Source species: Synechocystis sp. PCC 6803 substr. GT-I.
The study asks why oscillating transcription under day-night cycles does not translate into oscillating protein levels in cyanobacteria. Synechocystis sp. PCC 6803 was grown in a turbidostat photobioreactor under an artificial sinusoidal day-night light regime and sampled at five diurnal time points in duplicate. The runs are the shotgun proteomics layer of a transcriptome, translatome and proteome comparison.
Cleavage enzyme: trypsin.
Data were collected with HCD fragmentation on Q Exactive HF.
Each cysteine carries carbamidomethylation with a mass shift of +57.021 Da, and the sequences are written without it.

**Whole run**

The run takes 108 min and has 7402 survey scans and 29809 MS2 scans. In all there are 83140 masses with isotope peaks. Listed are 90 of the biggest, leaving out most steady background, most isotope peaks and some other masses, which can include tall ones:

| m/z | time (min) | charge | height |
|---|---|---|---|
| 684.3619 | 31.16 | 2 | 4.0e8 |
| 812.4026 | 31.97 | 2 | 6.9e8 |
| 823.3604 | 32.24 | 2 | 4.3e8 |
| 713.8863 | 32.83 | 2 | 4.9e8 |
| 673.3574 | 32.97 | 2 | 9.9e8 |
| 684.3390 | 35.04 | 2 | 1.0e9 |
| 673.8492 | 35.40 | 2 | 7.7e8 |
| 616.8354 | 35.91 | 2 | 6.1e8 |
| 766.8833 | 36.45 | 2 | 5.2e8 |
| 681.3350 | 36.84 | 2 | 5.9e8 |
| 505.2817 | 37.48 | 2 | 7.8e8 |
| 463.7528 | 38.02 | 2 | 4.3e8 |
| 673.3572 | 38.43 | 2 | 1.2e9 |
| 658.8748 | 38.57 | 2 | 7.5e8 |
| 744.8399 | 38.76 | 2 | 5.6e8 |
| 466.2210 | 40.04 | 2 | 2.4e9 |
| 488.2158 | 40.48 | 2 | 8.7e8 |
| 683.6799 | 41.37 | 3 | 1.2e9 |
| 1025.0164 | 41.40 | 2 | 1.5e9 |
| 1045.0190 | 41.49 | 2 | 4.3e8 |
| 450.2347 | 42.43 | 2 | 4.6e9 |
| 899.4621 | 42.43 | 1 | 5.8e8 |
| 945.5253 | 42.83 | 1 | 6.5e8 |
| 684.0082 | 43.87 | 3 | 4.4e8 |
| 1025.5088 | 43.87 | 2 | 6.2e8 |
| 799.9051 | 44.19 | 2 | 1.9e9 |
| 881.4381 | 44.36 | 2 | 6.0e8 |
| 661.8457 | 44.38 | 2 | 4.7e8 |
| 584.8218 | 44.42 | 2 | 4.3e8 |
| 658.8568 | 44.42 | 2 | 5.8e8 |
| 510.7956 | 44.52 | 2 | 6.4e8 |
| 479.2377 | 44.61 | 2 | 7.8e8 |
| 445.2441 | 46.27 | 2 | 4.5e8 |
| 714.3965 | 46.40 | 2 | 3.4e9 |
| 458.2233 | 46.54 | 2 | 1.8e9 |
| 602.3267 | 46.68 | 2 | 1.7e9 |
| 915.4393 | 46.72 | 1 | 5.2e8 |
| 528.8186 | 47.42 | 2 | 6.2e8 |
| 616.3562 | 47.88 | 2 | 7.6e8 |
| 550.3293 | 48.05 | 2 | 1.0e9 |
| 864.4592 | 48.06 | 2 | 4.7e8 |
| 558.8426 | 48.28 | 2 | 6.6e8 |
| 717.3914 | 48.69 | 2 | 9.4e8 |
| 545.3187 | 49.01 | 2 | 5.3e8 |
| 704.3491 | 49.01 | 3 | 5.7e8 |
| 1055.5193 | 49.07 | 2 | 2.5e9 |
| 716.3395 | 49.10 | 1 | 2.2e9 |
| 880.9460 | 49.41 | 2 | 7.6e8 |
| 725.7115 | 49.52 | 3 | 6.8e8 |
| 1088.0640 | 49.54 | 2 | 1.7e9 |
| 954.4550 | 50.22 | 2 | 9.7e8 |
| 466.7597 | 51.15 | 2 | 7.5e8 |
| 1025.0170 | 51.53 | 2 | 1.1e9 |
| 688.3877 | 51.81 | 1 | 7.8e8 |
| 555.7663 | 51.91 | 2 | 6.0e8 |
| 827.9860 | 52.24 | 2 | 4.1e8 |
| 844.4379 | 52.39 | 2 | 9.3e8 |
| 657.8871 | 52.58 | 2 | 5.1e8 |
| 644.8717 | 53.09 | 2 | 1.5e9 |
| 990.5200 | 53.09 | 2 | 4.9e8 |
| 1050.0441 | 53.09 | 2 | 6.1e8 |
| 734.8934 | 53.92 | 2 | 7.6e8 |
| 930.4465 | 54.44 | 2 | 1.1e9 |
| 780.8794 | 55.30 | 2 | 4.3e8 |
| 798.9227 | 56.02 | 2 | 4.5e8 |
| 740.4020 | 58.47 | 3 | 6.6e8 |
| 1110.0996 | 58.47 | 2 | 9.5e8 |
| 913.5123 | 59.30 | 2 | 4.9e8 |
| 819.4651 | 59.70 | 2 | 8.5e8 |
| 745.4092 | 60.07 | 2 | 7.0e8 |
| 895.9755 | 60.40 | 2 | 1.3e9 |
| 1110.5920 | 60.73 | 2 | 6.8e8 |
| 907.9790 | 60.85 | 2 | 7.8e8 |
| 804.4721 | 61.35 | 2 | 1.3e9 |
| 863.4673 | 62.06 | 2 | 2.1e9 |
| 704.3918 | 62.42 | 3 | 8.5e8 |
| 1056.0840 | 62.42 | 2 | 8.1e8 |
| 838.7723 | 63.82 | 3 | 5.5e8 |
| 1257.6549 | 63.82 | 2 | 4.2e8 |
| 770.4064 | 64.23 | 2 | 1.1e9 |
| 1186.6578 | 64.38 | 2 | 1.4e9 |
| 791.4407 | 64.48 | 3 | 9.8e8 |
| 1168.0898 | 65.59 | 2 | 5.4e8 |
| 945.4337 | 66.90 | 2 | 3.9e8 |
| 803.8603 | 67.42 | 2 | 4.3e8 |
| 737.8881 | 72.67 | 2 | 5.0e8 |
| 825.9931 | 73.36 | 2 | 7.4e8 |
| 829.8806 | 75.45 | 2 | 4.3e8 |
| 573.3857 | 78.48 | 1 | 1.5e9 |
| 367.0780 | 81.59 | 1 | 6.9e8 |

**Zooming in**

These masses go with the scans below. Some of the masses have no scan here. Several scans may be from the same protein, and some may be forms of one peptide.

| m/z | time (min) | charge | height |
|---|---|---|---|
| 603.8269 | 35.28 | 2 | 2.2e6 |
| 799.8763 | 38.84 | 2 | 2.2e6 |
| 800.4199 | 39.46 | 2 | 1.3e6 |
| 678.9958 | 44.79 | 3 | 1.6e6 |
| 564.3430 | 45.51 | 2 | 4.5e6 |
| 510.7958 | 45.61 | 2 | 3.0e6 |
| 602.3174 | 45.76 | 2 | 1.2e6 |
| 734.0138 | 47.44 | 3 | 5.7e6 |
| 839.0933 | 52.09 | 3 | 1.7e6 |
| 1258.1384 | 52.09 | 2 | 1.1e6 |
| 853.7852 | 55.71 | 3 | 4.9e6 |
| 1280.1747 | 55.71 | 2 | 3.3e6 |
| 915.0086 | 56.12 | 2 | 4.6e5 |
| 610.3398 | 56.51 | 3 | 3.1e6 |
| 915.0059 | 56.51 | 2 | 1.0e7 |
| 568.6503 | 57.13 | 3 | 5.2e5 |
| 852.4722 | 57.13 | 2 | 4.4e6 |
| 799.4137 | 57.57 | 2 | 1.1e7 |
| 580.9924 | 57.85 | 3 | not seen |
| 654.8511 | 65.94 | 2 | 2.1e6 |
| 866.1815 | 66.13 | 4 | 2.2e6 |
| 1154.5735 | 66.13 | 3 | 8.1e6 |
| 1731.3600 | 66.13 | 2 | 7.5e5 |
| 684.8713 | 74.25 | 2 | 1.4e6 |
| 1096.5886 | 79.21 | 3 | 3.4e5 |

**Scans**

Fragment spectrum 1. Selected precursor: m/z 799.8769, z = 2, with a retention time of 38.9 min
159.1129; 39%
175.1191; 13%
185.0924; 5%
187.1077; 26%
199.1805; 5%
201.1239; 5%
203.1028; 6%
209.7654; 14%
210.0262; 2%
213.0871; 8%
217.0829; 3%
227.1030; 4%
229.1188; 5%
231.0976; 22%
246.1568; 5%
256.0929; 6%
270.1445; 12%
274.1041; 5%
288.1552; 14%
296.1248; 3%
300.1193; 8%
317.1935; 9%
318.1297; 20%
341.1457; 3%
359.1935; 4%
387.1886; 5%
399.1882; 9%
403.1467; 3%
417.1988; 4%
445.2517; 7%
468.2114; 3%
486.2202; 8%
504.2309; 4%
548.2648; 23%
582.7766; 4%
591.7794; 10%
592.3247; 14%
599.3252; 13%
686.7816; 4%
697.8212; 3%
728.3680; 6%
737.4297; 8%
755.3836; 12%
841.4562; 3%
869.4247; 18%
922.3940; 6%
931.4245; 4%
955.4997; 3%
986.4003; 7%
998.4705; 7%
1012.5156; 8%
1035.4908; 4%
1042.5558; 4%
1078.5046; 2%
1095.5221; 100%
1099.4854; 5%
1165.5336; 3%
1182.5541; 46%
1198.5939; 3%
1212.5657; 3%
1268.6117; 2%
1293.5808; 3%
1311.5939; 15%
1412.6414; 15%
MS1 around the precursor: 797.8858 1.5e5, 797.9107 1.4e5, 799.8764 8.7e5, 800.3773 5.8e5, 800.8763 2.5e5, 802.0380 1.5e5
Annotated peaks:
159.1129 a2
175.1191 y1
185.0924 internal SP
187.1077 b2
201.1239 internal VT
203.1028 internal TE-CO
213.0871 internal TE-H2O
217.0829 internal ES
227.1030 internal PE
231.0976 internal TE
246.1568 y2
270.1445 b3-H2O
288.1552 b3
300.1193 internal TES-H2O
317.1935 y3
318.1297 internal TES
341.1457 internal PEN
399.1882 b4-H2O
417.1988 b4
445.2517 y4
486.2202 b5-H2O
504.2309 b5
548.2648 y9(2+)
582.7766 y10-H2O(2+)
591.7794 y10(2+)
592.3247 y5
697.8212 y12-H2O(2+)
755.3836 y6
869.4247 y7
998.4705 y8
1078.5046 y9-NH3
1095.5221 y9
1165.5336 y10-NH3
1182.5541 y10
1293.5808 y11-H2O
1311.5939 y11
1412.6414 y12
Putative IDs: {"SVTESPENYFQAAR": "high"}
Likely also present: DSAEWGNLEPAQQR/2 at m/z 800.87, with b3 274.1041, b4 403.1467, y5 599.3252, y6 728.3680, y7 841.4562, y8 955.4997, y9 1012.5156, y10 1198.5939

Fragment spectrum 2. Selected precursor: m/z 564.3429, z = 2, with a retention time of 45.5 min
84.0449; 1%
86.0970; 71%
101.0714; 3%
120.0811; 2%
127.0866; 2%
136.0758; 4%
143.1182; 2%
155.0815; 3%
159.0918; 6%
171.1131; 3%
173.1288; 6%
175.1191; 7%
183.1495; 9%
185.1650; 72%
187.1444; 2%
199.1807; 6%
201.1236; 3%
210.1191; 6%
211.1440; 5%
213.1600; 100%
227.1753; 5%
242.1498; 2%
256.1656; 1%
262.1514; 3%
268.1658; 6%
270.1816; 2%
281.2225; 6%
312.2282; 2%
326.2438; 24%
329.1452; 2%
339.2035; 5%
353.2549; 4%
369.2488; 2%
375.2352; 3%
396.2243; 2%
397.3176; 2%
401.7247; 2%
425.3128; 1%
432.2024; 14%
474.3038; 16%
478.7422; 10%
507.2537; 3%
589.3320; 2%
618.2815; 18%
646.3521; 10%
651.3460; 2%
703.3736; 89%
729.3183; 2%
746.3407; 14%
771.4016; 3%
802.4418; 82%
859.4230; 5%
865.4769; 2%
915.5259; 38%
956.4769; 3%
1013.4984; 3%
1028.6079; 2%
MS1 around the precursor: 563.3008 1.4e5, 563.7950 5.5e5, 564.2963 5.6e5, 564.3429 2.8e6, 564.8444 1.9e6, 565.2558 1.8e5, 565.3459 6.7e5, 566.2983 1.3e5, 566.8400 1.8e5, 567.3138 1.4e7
Annotated peaks:
86.0970 imm(L/I)
173.1288 internal LS-CO
175.1191 y1
185.1650 a2
199.1807 internal LI-CO
201.1236 internal LS
213.1600 b2
227.1753 internal LI
262.1514 y2
270.1816 internal IVG
326.2438 b3
329.1452 internal VGGD
375.2352 y3
397.3176 a4
401.7247 y8(2+)
425.3128 b4
474.3038 y4
589.3320 y5
646.3521 y6
703.3736 y7
802.4418 y8
915.5259 y9
1028.6079 y10
Putative IDs: {"VLIVGGDVLSR": "high"}

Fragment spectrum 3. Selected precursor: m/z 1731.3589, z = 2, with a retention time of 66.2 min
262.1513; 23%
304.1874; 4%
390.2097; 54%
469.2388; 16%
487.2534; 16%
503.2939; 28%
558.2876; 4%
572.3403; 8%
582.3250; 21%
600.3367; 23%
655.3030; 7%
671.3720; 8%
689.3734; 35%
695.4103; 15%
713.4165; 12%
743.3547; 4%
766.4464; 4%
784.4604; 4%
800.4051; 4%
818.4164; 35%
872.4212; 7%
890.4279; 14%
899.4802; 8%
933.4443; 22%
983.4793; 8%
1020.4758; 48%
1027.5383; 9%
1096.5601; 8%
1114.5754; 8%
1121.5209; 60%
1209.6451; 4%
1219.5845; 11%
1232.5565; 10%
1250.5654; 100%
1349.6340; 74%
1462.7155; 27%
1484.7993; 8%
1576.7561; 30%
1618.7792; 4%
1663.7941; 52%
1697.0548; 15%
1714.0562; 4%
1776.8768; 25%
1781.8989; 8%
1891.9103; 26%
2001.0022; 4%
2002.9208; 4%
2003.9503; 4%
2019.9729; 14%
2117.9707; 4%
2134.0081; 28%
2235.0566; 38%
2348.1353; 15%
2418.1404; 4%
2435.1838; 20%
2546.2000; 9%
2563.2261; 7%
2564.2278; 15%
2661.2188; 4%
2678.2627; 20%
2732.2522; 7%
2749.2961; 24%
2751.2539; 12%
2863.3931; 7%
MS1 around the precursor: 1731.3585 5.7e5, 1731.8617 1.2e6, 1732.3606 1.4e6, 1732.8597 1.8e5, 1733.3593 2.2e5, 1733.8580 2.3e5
Annotated peaks:
262.1513 y2
390.2097 y3
503.2939 y4
572.3403 a7
582.3250 b7-H2O
600.3367 b7
689.3734 y5
695.4103 b8-H2O
713.4165 b8
766.4464 b9-H2O
784.4604 b9
800.4051 y6-H2O
818.4164 y6
899.4802 b10
933.4443 y7
1020.4758 y8
1027.5383 b11
1096.5601 b12-H2O
1114.5754 b12
1121.5209 y9
1209.6451 b13-H2O
1232.5565 y10-H2O
1250.5654 y10
1349.6340 y11
1462.7155 y12
1576.7561 y13
1663.7941 y14
1776.8768 y15
1781.8989 b18-NH3
1891.9103 y16
2002.9208 y17-NH3
2019.9729 y17
2134.0081 y18
2235.0566 y19
2348.1353 y20
2418.1404 y21-NH3
2435.1838 y21
2546.2000 y22-NH3
2563.2261 y22
2564.2278 y22 isotope
2661.2188 y23-NH3
2678.2627 y23
2732.2522 y24-NH3
2749.2961 y24
Putative IDs: {"IIGSGTAIADQSLTNQDLSNIVETSDEWIQSR": "high"}

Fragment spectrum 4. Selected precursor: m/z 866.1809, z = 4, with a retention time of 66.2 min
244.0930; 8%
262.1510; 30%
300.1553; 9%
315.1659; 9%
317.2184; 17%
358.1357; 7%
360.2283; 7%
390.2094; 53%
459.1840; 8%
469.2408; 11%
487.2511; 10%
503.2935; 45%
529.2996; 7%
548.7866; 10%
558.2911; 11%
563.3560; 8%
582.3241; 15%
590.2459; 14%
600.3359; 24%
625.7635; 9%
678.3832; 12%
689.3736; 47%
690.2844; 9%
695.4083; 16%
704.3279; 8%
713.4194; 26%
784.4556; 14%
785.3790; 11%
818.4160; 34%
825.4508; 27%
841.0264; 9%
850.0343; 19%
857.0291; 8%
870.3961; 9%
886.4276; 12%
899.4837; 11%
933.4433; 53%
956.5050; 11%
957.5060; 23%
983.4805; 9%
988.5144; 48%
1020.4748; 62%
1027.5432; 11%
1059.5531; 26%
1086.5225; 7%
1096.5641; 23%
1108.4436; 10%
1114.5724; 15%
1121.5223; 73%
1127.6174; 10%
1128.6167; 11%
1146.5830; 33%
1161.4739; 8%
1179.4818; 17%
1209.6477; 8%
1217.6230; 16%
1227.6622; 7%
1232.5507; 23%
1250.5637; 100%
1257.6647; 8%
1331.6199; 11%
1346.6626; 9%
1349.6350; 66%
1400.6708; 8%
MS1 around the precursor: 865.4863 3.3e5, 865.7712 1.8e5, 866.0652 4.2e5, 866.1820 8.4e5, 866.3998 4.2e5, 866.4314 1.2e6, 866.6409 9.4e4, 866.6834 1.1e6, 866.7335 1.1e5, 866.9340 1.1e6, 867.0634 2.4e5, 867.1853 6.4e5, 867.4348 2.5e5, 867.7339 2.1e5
Same neutral mass as scan 3, in a different charge state and at about the same time. Recurring here: that scan's y4, y5, y6, y7, y8, y9, y10 and y11.
Annotated peaks:
244.0930 internal DQ
262.1510 y2
300.1553 internal IAD
315.1659 internal LSN
358.1357 internal NQD
390.2094 y3
459.1840 internal TNQD
503.2935 y4
529.2996 b6
582.3241 b7-H2O
600.3359 b7
689.3736 y5
695.4083 b8-H2O
713.4194 b8
784.4556 b9
818.4160 y6
899.4837 b10
933.4433 y7
1020.4748 y8
1027.5432 b11
1096.5641 b12-H2O
1114.5724 b12
1121.5223 y9
1209.6477 b13-H2O
1227.6622 b13
1232.5507 y10-H2O
1250.5637 y10
1331.6199 y11-H2O
1349.6350 y11
Putative IDs: {"IIGSGTAIADQSLTNQDLSNIVETSDEWIQSR": "high"}

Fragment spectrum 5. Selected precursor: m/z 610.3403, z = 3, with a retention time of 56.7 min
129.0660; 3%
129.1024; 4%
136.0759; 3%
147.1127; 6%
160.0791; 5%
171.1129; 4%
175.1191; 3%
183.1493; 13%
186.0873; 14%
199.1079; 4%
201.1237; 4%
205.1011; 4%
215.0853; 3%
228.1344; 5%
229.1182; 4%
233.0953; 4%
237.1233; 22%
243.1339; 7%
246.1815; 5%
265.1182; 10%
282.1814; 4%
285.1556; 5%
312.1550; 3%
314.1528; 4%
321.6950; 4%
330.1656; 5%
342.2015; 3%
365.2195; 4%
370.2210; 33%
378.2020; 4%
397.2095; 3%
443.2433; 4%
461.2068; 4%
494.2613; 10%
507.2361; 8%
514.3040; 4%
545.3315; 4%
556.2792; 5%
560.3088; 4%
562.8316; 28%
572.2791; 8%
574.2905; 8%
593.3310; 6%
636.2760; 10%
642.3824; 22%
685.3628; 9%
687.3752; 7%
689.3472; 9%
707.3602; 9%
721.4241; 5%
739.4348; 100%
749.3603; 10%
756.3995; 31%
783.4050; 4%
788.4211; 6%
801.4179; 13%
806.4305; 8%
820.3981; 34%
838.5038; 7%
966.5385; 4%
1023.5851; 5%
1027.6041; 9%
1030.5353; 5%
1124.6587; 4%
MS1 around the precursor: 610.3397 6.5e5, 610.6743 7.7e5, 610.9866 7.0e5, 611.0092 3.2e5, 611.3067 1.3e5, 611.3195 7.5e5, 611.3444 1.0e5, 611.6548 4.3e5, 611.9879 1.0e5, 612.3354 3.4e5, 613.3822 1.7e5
Annotated peaks:
129.1024 y1-H2O
136.0759 imm(Y)
147.1127 y1
171.1129 internal GI
186.0873 internal GQ
201.1237 internal SL
228.1344 internal QV
229.1182 internal EV
237.1233 a2
243.1339 internal LE
246.1815 y2
265.1182 b2
285.1556 internal VGQ
312.1550 internal LES-H2O
321.6950 y6(2+)
330.1656 internal LES
342.2015 internal IEV
365.2195 internal PPGI
370.2210 y7(2+)
378.2020 b3
397.2095 internal PGIE
494.2613 internal PPGIE
545.3315 y5
593.3310 internal PPGIEV
642.3824 y6
689.3472 b6-H2O
707.3602 b6
721.4241 y7-H2O
739.4348 y7
788.4211 b7-H2O
806.4305 b7
838.5038 y8
1023.5851 y10
Putative IDs: {"TYLESLVGQVPPGIEVK": "high"}
Likely also present: MTVELINPIAIEQGM(ox)R/3 at m/z 610.99, with y1 175.1191, b2 233.0953, b4 461.2068, y4 507.2361, b5 574.2905, y5 636.2760, b6 687.3752, y6 749.3603, b7 801.4179, y7 820.3981, y9 1030.5353

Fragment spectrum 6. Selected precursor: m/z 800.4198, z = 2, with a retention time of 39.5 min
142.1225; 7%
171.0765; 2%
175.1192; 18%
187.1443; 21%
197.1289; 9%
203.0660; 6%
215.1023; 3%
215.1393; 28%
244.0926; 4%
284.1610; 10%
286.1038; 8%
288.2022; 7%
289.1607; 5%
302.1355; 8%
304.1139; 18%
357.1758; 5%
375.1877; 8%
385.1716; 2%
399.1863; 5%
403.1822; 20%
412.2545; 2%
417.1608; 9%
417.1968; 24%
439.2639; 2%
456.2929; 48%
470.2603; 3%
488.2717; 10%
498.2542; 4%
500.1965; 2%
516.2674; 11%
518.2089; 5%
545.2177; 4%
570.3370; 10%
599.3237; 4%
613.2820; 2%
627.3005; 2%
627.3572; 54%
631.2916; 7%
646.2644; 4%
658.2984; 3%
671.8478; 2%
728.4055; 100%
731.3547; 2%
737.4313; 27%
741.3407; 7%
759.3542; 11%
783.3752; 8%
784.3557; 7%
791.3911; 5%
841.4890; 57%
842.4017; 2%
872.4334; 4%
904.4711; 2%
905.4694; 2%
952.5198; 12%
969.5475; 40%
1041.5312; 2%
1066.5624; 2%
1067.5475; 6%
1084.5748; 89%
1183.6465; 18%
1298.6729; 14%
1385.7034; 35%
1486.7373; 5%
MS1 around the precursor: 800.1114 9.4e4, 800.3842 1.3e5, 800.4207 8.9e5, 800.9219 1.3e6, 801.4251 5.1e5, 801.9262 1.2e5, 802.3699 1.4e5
Annotated peaks:
175.1192 y1
187.1443 a2
197.1289 b2-H2O
203.0660 internal SD
215.1023 internal DV
215.1393 b2
244.0926 internal DQ
284.1610 b3-H2O
286.1038 internal TSD-H2O
288.2022 y2
302.1355 internal SDV
304.1139 internal TSD
357.1758 internal DQL
399.1863 b4-H2O
403.1822 internal TSDV
417.1608 internal SDVD
417.1968 b4
439.2639 y4-NH3
456.2929 y4
488.2717 a5
498.2542 b5-H2O
516.2674 b5
570.3370 y5
613.2820 b6-H2O
627.3572 y6
631.2916 b6
728.4055 y7
731.3547 a7
741.3407 b7-H2O
759.3542 b7
841.4890 y8
872.4334 b8
952.5198 y9-NH3
969.5475 y9
1066.5624 y10-H2O
1067.5475 y10-NH3
1084.5748 y10
1183.6465 y11
1298.6729 y12
1385.7034 y13
1486.7373 y14
Putative IDs: {"ITSDVDQLTGNPALR": "high"}

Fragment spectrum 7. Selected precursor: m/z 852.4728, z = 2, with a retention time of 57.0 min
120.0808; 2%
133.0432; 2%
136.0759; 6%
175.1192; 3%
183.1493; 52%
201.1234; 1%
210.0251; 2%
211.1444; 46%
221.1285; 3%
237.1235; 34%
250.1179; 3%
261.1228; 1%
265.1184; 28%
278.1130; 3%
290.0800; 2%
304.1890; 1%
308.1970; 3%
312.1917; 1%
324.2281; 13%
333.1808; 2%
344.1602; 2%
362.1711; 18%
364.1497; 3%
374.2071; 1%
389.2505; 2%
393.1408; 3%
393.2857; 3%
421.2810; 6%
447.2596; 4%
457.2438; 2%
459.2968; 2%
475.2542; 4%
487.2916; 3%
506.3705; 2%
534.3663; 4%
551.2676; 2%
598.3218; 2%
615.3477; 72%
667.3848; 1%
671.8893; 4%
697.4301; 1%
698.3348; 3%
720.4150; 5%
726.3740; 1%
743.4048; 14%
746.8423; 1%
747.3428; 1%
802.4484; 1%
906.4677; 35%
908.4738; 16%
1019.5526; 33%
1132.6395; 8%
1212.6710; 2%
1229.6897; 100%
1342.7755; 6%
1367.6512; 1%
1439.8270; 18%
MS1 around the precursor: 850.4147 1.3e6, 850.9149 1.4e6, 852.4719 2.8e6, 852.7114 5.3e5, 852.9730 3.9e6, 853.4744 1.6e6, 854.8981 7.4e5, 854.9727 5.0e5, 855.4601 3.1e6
Annotated peaks:
136.0759 imm(Y)
175.1192 y1
183.1493 internal PL-CO
211.1444 internal PL
237.1235 a2
261.1228 internal YP
265.1184 b2
308.1970 internal PLP
324.2281 internal LPI
344.1602 b3-H2O
362.1711 b3
374.2071 internal YPL
389.2505 y3
421.2810 internal PLPI
447.2596 a4
457.2438 b4-H2O
475.2542 b4
487.2916 internal PILY
534.3663 internal PLPIL
598.3218 y5-NH3
615.3477 y5
667.3848 b6-H2O
671.8893 y11(2+)
697.4301 internal PLPILY
720.4150 y12(2+)
726.3740 y6-NH3
743.4048 y6
906.4677 y7
1019.5526 y8
1132.6395 y9
1212.6710 y10-NH3
1229.6897 y10
1342.7755 y11
1439.8270 y12
Putative IDs: {"TYPLPILYQPETLR": "high"}
Likely also present: NYDLGTYECAGCELPLFSSETK/3 at m/z 852.04, with b2 278.1130, b3 393.1408, y5 551.2676, y6 698.3348, y8 908.4738, y12 1367.6512

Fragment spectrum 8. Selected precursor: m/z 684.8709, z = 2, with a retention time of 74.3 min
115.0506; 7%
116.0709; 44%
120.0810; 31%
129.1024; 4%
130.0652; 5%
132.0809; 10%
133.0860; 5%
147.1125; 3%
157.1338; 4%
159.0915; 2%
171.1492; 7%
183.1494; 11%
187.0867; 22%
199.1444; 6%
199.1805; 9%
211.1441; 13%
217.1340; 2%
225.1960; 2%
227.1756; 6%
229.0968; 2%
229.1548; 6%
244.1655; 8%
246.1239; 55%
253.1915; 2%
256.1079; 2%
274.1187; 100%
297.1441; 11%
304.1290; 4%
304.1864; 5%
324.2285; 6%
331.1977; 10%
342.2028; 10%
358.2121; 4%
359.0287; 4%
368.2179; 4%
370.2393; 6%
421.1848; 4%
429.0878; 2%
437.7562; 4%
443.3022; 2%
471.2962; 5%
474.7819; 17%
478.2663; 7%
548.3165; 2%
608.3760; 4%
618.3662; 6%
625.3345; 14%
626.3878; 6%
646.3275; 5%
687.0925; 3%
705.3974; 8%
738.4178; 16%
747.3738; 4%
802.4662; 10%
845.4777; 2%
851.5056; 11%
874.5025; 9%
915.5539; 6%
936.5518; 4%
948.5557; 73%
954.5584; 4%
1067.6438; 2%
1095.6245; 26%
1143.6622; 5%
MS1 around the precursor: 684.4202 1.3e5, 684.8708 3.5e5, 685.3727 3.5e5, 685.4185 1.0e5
Annotated peaks:
120.0810 imm(F)
129.1024 y1-H2O
147.1125 y1
159.0915 imm(W)
183.1494 internal PL-CO
199.1805 internal LL-CO
211.1441 internal PL
227.1756 internal LL
244.1655 y2
246.1239 a2
256.1079 b2-H2O
274.1187 b2
324.2285 internal PLL
331.1977 y3
358.2121 internal FPL
421.1848 b3
471.2962 internal FPLL
474.7819 y8(2+)
478.2663 y4
548.3165 y9(2+)
618.3662 internal PLLFF
625.3345 y5
705.3974 internal PLLFFS
738.4178 y6
851.5056 y7
948.5557 y8
1095.6245 y9
Putative IDs: {"SWFPLLFFSPK": "high"}

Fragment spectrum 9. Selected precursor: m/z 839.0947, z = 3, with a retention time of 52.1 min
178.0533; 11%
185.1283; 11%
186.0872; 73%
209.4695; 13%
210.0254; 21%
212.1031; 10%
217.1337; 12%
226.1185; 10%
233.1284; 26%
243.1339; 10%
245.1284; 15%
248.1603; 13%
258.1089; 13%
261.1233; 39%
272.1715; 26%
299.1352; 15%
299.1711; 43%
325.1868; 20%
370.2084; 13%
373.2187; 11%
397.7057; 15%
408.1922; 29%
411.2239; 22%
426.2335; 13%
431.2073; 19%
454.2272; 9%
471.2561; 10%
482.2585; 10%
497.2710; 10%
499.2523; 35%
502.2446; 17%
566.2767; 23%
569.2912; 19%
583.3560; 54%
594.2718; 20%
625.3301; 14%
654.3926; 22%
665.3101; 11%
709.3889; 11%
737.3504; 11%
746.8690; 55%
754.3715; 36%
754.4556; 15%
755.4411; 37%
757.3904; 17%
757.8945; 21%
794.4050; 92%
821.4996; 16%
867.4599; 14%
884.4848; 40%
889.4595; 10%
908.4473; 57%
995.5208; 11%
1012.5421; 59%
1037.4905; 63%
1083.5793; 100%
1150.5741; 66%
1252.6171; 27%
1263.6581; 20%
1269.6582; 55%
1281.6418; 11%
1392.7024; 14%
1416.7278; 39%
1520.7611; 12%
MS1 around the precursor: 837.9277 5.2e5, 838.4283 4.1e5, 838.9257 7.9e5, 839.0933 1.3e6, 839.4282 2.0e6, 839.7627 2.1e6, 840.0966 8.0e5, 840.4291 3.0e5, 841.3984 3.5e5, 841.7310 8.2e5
Annotated peaks:
186.0872 b2
248.1603 y2
299.1711 b3
325.1868 internal PIN
370.2084 b4
397.7057 y7(2+)
411.2239 y3
426.2335 internal PINT
454.2272 internal EPIN
471.2561 a5
482.2585 y4
497.2710 internal PINTA
499.2523 b5
569.2912 y5
625.3301 internal PINTAQ
709.3889 b7
794.4050 y7
908.4473 y8
995.5208 b10
1037.4905 y9
1150.5741 y10
1252.6171 b12
1263.6581 y11
1392.7024 y12
1520.7611 y13
Putative IDs: {"GQLAEPINTAQEIIENPQSAYTK": "high"}

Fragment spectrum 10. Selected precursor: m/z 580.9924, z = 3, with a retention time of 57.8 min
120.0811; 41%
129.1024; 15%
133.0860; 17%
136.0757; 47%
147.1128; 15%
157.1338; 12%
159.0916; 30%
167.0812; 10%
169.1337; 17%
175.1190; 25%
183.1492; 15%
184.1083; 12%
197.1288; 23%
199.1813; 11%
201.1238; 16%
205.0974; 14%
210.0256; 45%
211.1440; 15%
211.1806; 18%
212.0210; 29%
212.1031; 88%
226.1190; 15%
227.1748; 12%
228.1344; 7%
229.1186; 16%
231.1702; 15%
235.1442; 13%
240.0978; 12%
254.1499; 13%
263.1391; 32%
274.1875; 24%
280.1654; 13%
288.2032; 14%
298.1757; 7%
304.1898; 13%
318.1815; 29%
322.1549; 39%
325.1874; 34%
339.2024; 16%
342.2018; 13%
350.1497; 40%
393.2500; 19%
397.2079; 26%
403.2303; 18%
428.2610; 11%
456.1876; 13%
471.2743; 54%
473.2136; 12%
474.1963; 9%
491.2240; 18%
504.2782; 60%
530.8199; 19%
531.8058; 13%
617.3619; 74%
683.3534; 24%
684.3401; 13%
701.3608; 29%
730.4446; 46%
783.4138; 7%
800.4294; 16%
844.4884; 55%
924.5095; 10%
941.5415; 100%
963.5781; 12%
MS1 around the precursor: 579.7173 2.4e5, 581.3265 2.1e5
Annotated peaks:
120.0811 imm(F)
169.1337 internal VP-CO
175.1190 y1
183.1492 internal PL-CO
184.1083 internal PN-CO
197.1288 internal VP
199.1813 internal II-CO
201.1238 internal EV-CO
211.1440 internal PL
212.1031 internal PN
227.1748 internal II
228.1344 internal NI
229.1186 internal EV
240.0978 b2-NH3
274.1875 y2
280.1654 internal SPL-H2O
298.1757 internal SPL
325.1874 internal PNI
403.2303 y3
471.2743 y8(2+)
473.2136 b4-H2O
474.1963 b4-NH3
491.2240 b4
504.2782 y4
617.3619 y5
683.3534 b6-H2O
684.3401 b6-NH3
701.3608 b6
730.4446 y6
800.4294 b7
844.4884 y7
924.5095 y8-NH3
941.5415 y8
Putative IDs: {"QQFSPLVPNIITEVR": "high"}

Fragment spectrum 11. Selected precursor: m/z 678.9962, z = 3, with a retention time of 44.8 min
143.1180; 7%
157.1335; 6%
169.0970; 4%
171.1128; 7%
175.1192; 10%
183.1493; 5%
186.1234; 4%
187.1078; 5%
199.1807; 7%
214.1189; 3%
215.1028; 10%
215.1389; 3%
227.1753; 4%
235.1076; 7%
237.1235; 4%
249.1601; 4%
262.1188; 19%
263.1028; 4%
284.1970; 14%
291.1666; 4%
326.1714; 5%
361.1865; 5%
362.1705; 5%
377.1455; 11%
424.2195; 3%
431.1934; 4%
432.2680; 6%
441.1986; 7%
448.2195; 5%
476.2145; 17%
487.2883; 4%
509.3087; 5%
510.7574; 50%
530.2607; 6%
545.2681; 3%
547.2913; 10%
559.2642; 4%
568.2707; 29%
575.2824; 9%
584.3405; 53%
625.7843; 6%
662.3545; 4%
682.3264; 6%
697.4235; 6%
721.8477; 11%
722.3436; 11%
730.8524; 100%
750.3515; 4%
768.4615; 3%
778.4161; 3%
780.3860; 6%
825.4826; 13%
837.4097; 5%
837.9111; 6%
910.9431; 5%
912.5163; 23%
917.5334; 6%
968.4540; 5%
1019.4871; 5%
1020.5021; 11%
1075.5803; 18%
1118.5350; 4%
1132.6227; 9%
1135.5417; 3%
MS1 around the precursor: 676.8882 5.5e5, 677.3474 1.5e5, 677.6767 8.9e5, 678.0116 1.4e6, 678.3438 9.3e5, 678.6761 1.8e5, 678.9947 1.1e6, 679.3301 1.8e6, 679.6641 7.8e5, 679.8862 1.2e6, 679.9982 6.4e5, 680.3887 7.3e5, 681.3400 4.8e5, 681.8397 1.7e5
Annotated peaks: no assignments
Putative IDs: none found

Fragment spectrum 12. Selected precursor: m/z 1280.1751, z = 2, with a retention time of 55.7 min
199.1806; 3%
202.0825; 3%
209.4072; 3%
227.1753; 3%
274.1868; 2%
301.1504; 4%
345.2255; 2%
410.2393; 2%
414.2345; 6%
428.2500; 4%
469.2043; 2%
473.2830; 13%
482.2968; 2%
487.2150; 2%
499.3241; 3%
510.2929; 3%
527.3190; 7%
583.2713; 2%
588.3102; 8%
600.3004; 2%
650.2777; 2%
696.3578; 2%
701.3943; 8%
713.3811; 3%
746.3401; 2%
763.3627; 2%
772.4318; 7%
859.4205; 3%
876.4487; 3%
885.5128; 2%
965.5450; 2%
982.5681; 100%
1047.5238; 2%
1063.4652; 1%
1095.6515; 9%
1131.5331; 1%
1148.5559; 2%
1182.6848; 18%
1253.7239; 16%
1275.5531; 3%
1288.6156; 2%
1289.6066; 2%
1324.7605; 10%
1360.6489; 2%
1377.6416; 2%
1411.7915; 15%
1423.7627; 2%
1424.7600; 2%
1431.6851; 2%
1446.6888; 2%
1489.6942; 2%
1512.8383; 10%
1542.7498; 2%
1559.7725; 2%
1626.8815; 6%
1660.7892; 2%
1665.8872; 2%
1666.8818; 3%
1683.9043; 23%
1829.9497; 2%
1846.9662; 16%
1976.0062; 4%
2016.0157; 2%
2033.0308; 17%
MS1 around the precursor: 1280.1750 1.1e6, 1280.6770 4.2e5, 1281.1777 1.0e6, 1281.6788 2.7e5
Annotated peaks:
199.1806 a2
202.0825 internal SN
227.1753 b2
274.1868 y2
301.1504 internal SNV
345.2255 y3
410.2393 b4-H2O
414.2345 internal ISNV
428.2500 b4
473.2830 y4
499.3241 a5
510.2929 b5-NH3
527.3190 b5
588.3102 y5
696.3578 b7-NH3
701.3943 y6
713.3811 b7
772.4318 y7
859.4205 b8-NH3
876.4487 b8
885.5128 y8
965.5450 y9-NH3
982.5681 y9
1095.6515 y10
1131.5331 b11-NH3
1148.5559 b11
1182.6848 y11
1253.7239 y12
1288.6156 b13-H2O
1289.6066 b13-NH3
1324.7605 y13
1360.6489 b14-NH3
1411.7915 y14
1446.6888 b15-H2O
1512.8383 y15
1559.7725 b16-H2O
1626.8815 y16
1665.8872 y17-H2O
1666.8818 y17-NH3
1683.9043 y17
1829.9497 y18-NH3
1846.9662 y18
1976.0062 y19
2016.0157 y20-NH3
2033.0308 y20
Putative IDs: {"IISNVGEYGNTSAASIPLALDQAVR": "high"}

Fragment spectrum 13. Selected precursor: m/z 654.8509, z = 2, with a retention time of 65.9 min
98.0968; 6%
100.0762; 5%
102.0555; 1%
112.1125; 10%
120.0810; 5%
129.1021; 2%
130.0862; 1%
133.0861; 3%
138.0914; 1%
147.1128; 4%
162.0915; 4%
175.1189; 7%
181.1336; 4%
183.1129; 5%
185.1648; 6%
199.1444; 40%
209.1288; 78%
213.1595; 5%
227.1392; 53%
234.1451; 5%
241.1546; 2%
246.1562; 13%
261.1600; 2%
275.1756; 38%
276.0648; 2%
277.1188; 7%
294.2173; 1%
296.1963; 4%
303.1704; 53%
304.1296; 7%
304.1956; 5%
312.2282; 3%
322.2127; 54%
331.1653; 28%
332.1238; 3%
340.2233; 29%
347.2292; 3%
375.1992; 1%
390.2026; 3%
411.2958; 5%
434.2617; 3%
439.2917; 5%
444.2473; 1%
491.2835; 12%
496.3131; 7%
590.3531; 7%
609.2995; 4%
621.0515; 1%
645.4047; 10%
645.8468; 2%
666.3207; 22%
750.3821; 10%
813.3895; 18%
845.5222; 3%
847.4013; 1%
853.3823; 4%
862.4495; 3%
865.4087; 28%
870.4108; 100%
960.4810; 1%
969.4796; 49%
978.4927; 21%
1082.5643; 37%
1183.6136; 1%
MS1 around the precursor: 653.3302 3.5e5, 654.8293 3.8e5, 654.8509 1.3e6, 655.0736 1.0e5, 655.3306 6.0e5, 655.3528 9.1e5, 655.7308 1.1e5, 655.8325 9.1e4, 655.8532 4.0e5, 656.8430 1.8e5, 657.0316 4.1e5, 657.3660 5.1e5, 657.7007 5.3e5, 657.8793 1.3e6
Annotated peaks:
98.0968 a1
102.0555 imm(E)
120.0810 imm(F)
175.1189 y1
185.1648 internal LV-CO
199.1444 a2
209.1288 b2-H2O
213.1595 internal LV
227.1392 b2
246.1562 y2
277.1188 internal FE
312.2282 a3
322.2127 b3-H2O
340.2233 b3
375.1992 y3
411.2958 a4
439.2917 b4
496.3131 b5
609.2995 y5
645.8468 prec-H2O(2+)
666.3207 y6
813.3895 y7
853.3823 y8-NH3
870.4108 y8
969.4796 y9
1082.5643 y10
1183.6136 y11
Putative IDs: {"(+26)-VTLVGFGSFEAR": "fairly high"}

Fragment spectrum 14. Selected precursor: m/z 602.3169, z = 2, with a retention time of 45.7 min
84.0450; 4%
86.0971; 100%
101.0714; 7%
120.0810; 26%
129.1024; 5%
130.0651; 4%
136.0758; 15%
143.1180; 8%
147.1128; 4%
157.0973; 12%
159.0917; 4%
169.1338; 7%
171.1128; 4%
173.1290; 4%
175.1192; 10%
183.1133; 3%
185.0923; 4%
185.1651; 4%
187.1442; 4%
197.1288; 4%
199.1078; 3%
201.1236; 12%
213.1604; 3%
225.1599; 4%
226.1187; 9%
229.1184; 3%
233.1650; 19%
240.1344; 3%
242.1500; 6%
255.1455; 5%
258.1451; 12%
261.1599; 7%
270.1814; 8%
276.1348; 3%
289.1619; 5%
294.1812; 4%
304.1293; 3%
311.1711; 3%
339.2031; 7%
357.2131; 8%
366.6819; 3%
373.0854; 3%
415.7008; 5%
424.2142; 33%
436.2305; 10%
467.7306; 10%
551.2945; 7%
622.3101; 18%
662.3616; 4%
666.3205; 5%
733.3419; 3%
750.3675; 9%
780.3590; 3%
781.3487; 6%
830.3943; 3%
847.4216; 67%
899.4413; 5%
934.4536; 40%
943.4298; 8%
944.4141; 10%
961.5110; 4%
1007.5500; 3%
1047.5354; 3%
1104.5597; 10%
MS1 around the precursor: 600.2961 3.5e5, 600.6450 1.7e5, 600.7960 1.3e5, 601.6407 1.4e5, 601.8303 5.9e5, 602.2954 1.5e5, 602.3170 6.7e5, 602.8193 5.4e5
Annotated peaks:
84.0450 imm(Q-NH3)
86.0971 imm(L/I)
101.0714 imm(Q)
120.0810 imm(F)
129.1024 a2
143.1180 internal GI-CO
157.0973 b2
159.0917 imm(W)
171.1128 internal GI
173.1290 internal IS-CO
175.1192 y1
183.1133 internal IS-H2O
185.0923 internal SP
201.1236 internal IS
226.1187 internal PQ
240.1344 internal GIS-H2O
258.1451 internal GIS
270.1814 b3
289.1619 y2
339.2031 b4-H2O
357.2131 b4
415.7008 y6-NH3(2+)
424.2142 y6(2+)
436.2305 y3
467.7306 y7(2+)
622.3101 y4
733.3419 y5-NH3
750.3675 y5
830.3943 y6-NH3
847.4216 y6
934.4536 y7
1047.5354 y8
1104.5597 y9
Putative IDs: {"VGISPQWFNR": "high"}

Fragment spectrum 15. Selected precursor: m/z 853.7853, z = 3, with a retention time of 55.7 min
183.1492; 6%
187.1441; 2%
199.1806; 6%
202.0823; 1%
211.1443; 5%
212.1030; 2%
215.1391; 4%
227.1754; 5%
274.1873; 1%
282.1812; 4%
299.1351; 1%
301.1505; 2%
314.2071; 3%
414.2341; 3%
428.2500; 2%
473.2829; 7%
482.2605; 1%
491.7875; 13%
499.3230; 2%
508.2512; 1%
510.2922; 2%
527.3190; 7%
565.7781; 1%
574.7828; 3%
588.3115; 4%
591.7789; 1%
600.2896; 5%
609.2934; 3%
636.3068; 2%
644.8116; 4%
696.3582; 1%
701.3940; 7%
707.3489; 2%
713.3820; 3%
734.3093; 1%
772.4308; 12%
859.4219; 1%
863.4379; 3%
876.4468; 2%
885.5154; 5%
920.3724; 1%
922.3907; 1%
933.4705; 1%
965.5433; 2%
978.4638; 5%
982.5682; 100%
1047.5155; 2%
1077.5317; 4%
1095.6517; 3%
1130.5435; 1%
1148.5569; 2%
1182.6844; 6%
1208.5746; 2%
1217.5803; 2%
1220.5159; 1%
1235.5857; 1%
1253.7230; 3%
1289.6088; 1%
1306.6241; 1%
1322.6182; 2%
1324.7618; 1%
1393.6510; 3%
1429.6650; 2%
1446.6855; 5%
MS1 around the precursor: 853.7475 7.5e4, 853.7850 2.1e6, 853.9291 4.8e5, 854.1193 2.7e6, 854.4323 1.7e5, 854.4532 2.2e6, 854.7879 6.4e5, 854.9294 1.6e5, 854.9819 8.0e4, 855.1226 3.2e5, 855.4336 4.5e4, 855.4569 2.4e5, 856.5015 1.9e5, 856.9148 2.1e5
Same neutral mass as scan 12, at another charge and at about the same time. The peaks in common include scan 12's y6, y7, y8, y9, y10, y11, y12 and y13.
Annotated peaks:
183.1492 internal IP-CO
199.1806 a2
202.0823 internal SN
211.1443 internal IP
227.1754 b2
274.1873 y2
282.1812 internal PLA
301.1505 internal SNV
314.2071 b3
414.2341 internal ISNV
428.2500 b4
473.2829 y4
491.7875 y9(2+)
499.3230 a5
510.2922 b5-NH3
527.3190 b5
588.3115 y5
696.3582 b7-NH3
701.3940 y6
713.3820 b7
772.4308 y7
859.4219 b8-NH3
876.4468 b8
885.5154 y8
933.4705 b9
965.5433 y9-NH3
982.5682 y9
1047.5155 b10
1095.6517 y10
1130.5435 b11-H2O
1148.5569 b11
1182.6844 y11
1217.5803 b12-H2O
1235.5857 b12
1253.7230 y12
1289.6088 b13-NH3
1306.6241 b13
1324.7618 y13
1446.6855 b15-H2O
Putative IDs: {"IISNVGEYGNTSAASIPLALDQAVR": "high"}
Likely also present: TLVANMVDGVAQGFER/2 at m/z 853.93, with b2 215.1391, y4 508.2512, y5 636.3068, y6 707.3489, y8 863.4379, y9 978.4638, y10 1077.5317, y11 1208.5746, y12 1322.6182, y13 1393.6510

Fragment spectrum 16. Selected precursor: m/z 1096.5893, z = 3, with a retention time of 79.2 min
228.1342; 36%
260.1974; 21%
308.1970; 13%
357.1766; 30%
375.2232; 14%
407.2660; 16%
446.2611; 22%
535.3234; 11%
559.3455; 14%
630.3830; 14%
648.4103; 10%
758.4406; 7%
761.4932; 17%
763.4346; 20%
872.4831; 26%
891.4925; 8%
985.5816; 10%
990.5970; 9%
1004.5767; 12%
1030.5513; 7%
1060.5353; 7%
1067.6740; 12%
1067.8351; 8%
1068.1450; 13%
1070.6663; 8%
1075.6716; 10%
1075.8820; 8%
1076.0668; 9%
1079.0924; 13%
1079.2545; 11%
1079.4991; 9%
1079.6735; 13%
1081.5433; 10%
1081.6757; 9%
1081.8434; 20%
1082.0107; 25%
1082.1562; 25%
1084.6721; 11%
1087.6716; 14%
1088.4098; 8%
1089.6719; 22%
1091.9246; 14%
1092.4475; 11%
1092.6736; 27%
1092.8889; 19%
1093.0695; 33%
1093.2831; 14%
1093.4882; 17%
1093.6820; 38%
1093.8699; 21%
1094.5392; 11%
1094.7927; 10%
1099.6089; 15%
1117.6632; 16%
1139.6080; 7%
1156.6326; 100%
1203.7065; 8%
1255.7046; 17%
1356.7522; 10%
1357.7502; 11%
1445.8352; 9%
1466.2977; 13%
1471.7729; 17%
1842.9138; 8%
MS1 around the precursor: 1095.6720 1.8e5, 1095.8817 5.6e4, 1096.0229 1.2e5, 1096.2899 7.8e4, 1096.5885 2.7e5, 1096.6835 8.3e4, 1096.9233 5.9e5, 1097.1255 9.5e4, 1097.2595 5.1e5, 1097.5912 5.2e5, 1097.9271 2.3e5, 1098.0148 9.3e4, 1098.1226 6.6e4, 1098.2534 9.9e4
Annotated peaks:
228.1342 b2
260.1974 y2
308.1970 internal PPL
357.1766 b3
375.2232 y3
407.2660 internal PPLV
446.2611 y4
535.3234 internal PPLVQ
559.3455 y5
630.3830 y6
648.4103 internal PPLVQL
758.4406 y7
763.4346 b7
872.4831 y8
891.4925 b8
1004.5767 b9
1089.6719 a10
1099.6089 y10
1117.6632 b10
1139.6080 y11-NH3
1156.6326 y11
1255.7046 y12
1356.7522 y13
1357.7502 y13 isotope
1445.8352 b13
1466.2977 y27(2+)
1471.7729 y14
1842.9138 y17
Putative IDs: {"NLEPPLVQLLTQVNEQDTVGNLNQALADLK": "high"}

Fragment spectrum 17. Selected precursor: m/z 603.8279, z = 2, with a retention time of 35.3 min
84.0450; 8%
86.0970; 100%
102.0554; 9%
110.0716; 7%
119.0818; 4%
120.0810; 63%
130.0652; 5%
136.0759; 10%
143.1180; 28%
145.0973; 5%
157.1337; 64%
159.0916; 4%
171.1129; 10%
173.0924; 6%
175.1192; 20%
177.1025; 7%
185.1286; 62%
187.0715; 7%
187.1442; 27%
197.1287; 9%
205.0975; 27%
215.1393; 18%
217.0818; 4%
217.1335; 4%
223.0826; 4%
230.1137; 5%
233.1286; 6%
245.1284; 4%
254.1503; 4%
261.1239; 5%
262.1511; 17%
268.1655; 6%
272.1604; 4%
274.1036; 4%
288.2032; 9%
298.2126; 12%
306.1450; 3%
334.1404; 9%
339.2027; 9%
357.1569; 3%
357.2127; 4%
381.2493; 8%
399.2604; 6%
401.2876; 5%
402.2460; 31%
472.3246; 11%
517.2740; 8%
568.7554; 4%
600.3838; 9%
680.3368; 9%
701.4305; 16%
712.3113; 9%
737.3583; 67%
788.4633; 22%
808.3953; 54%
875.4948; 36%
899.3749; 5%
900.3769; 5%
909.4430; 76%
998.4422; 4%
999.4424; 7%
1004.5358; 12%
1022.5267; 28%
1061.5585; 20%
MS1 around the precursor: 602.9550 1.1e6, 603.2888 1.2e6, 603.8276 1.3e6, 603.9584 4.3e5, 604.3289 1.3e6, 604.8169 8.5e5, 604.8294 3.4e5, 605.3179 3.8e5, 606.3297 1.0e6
Annotated peaks:
86.0970 imm(L/I)
136.0759 imm(Y)
143.1180 internal VA-CO
145.0973 internal TA-CO
157.1337 a2
171.1129 internal VA
173.0924 internal TA
175.1192 y1
185.1286 b2
187.1442 internal IT-CO
197.1287 internal IT-H2O
215.1393 internal IT
230.1137 internal TAG
298.2126 b3
381.2493 b4-H2O
399.2604 b4
402.2460 y4
517.2740 y5
680.3368 y6
737.3583 y7
808.3953 y8
909.4430 y9
1022.5267 y10
Putative IDs: {"AIITAGYN(deam)GVAR": "high"}

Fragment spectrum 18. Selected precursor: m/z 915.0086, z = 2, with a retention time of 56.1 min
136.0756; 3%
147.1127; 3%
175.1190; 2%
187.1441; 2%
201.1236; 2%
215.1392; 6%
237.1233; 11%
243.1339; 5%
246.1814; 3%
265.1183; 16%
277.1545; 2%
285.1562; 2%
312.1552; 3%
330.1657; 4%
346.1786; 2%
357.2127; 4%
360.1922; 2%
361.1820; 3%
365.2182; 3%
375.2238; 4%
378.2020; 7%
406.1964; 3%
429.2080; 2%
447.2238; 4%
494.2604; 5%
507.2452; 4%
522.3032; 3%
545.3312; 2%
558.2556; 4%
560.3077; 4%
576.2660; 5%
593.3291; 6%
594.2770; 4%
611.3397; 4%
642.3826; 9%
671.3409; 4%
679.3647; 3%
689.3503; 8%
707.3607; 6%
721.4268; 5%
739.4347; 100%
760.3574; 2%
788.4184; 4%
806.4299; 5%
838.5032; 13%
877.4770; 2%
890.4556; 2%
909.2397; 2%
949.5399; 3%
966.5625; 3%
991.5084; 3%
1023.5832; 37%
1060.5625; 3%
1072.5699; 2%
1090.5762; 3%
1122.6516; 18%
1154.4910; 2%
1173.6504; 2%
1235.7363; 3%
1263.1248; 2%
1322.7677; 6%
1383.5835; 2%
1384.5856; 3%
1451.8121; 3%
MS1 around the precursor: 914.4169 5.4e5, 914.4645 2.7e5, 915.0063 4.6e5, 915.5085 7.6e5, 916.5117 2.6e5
The same neutral mass as scan 5, at another charge. The peaks in common include that scan's b7, y1, y2, y5, y6, y7, y8 and y10.
Annotated peaks:
136.0756 imm(Y)
147.1127 y1
201.1236 internal SL
215.1392 internal LE-CO
237.1233 a2
243.1339 internal LE
246.1814 y2
265.1183 b2
277.1545 internal YL
285.1562 internal VGQ
312.1552 internal LES-H2O
330.1657 internal LES
357.2127 y3-H2O
360.1922 b3-H2O
365.2182 internal PPGI
375.2238 y3
378.2020 b3
406.1964 internal YLE
494.2604 internal PPGIE
507.2452 b4
545.3312 y5
576.2660 b5-H2O
593.3291 internal PPGIEV
594.2770 b5
642.3826 y6
679.3647 a6
689.3503 b6-H2O
707.3607 b6
721.4268 y7-H2O
739.4347 y7
788.4184 b7-H2O
806.4299 b7
838.5032 y8
949.5399 y9-NH3
966.5625 y9
991.5084 b9
1023.5832 y10
1072.5699 b10-H2O
1090.5762 b10
1122.6516 y11
1235.7363 y12
1322.7677 y13
1451.8121 y14
Putative IDs: {"TYLESLVGQVPPGIEVK": "high"}

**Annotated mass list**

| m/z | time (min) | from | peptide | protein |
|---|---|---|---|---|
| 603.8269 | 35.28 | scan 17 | AIITAGYN(deam)GVAR | slr1410 |
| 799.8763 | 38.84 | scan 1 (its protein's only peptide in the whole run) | SVTESPENYFQAAR | Slr1670 protein (P74259) (rests on one peptide) |
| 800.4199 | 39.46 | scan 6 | ITSDVDQLTGNPALR | Sll0752 protein (Q55627) |
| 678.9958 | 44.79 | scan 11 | unlabelled | - |
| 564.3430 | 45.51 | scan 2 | VLIVGGDVLSR | fabH |
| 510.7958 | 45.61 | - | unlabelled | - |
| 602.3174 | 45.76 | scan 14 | VGISPQWFNR | ABC transporter (P73220) |
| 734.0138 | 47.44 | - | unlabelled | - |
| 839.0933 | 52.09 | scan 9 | GQLAEPINTAQEIIENPQSAYTK | ABC transporter (P73220) |
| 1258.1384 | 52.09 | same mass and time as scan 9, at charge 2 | GQLAEPINTAQEIIENPQSAYTK | ABC transporter (P73220) |
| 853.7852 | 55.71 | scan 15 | IISNVGEYGNTSAASIPLALDQAVR | fabH |
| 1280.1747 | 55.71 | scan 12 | IISNVGEYGNTSAASIPLALDQAVR | fabH |
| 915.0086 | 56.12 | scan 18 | TYLESLVGQVPPGIEVK | Slr0670 protein (P72937) |
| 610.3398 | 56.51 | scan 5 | TYLESLVGQVPPGIEVK | Slr0670 protein (P72937) |
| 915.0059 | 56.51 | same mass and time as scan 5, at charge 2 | TYLESLVGQVPPGIEVK | Slr0670 protein (P72937) |
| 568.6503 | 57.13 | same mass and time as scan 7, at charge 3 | TYPLPILYQPETLR | Slr1076 protein (P72911) |
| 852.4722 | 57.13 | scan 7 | TYPLPILYQPETLR | Slr1076 protein (P72911) |
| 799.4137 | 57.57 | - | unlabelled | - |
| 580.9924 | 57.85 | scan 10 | QQFSPLVPNIITEVR | Slr0670 protein (P72937) |
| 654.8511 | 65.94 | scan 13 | (+26)-VTLVGFGSFEAR | hup |
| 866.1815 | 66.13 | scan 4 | IIGSGTAIADQSLTNQDLSNIVETSDEWIQSR | fabH |
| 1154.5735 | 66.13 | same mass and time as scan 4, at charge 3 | IIGSGTAIADQSLTNQDLSNIVETSDEWIQSR | fabH |
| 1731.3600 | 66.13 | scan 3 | IIGSGTAIADQSLTNQDLSNIVETSDEWIQSR | fabH |
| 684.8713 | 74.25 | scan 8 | SWFPLLFFSPK | Slr0670 protein (P72937) |
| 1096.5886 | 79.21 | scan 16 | NLEPPLVQLLTQVNEQDTVGNLNQALADLK | Sll0752 protein (Q55627) |

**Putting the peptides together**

- Scans 2, 3, 4, 12 and 15: 3 peptides of Beta-ketoacyl-[acyl-carrier-protein] synthase III (fabH, P73951). These scans cover residues 10-41, 138-148 and 278-302 of its 330 residues.
- Scans 5, 8, 10 and 18: 3 peptides of Slr0670 protein (slr0670, P72937). These scans cover residues 60-76, 221-235 and 280-290 of its 291 residues.
- Scans 6 and 16: 2 peptides of Sll0752 protein (sll0752, Q55627). These scans cover residues 135-164 and 210-224 of its 287 residues.
- Scans 9 and 14: 2 peptides of ABC transporter (sll1927, P73220). These scans cover residues 519-528 and 609-631 of its 650 residues.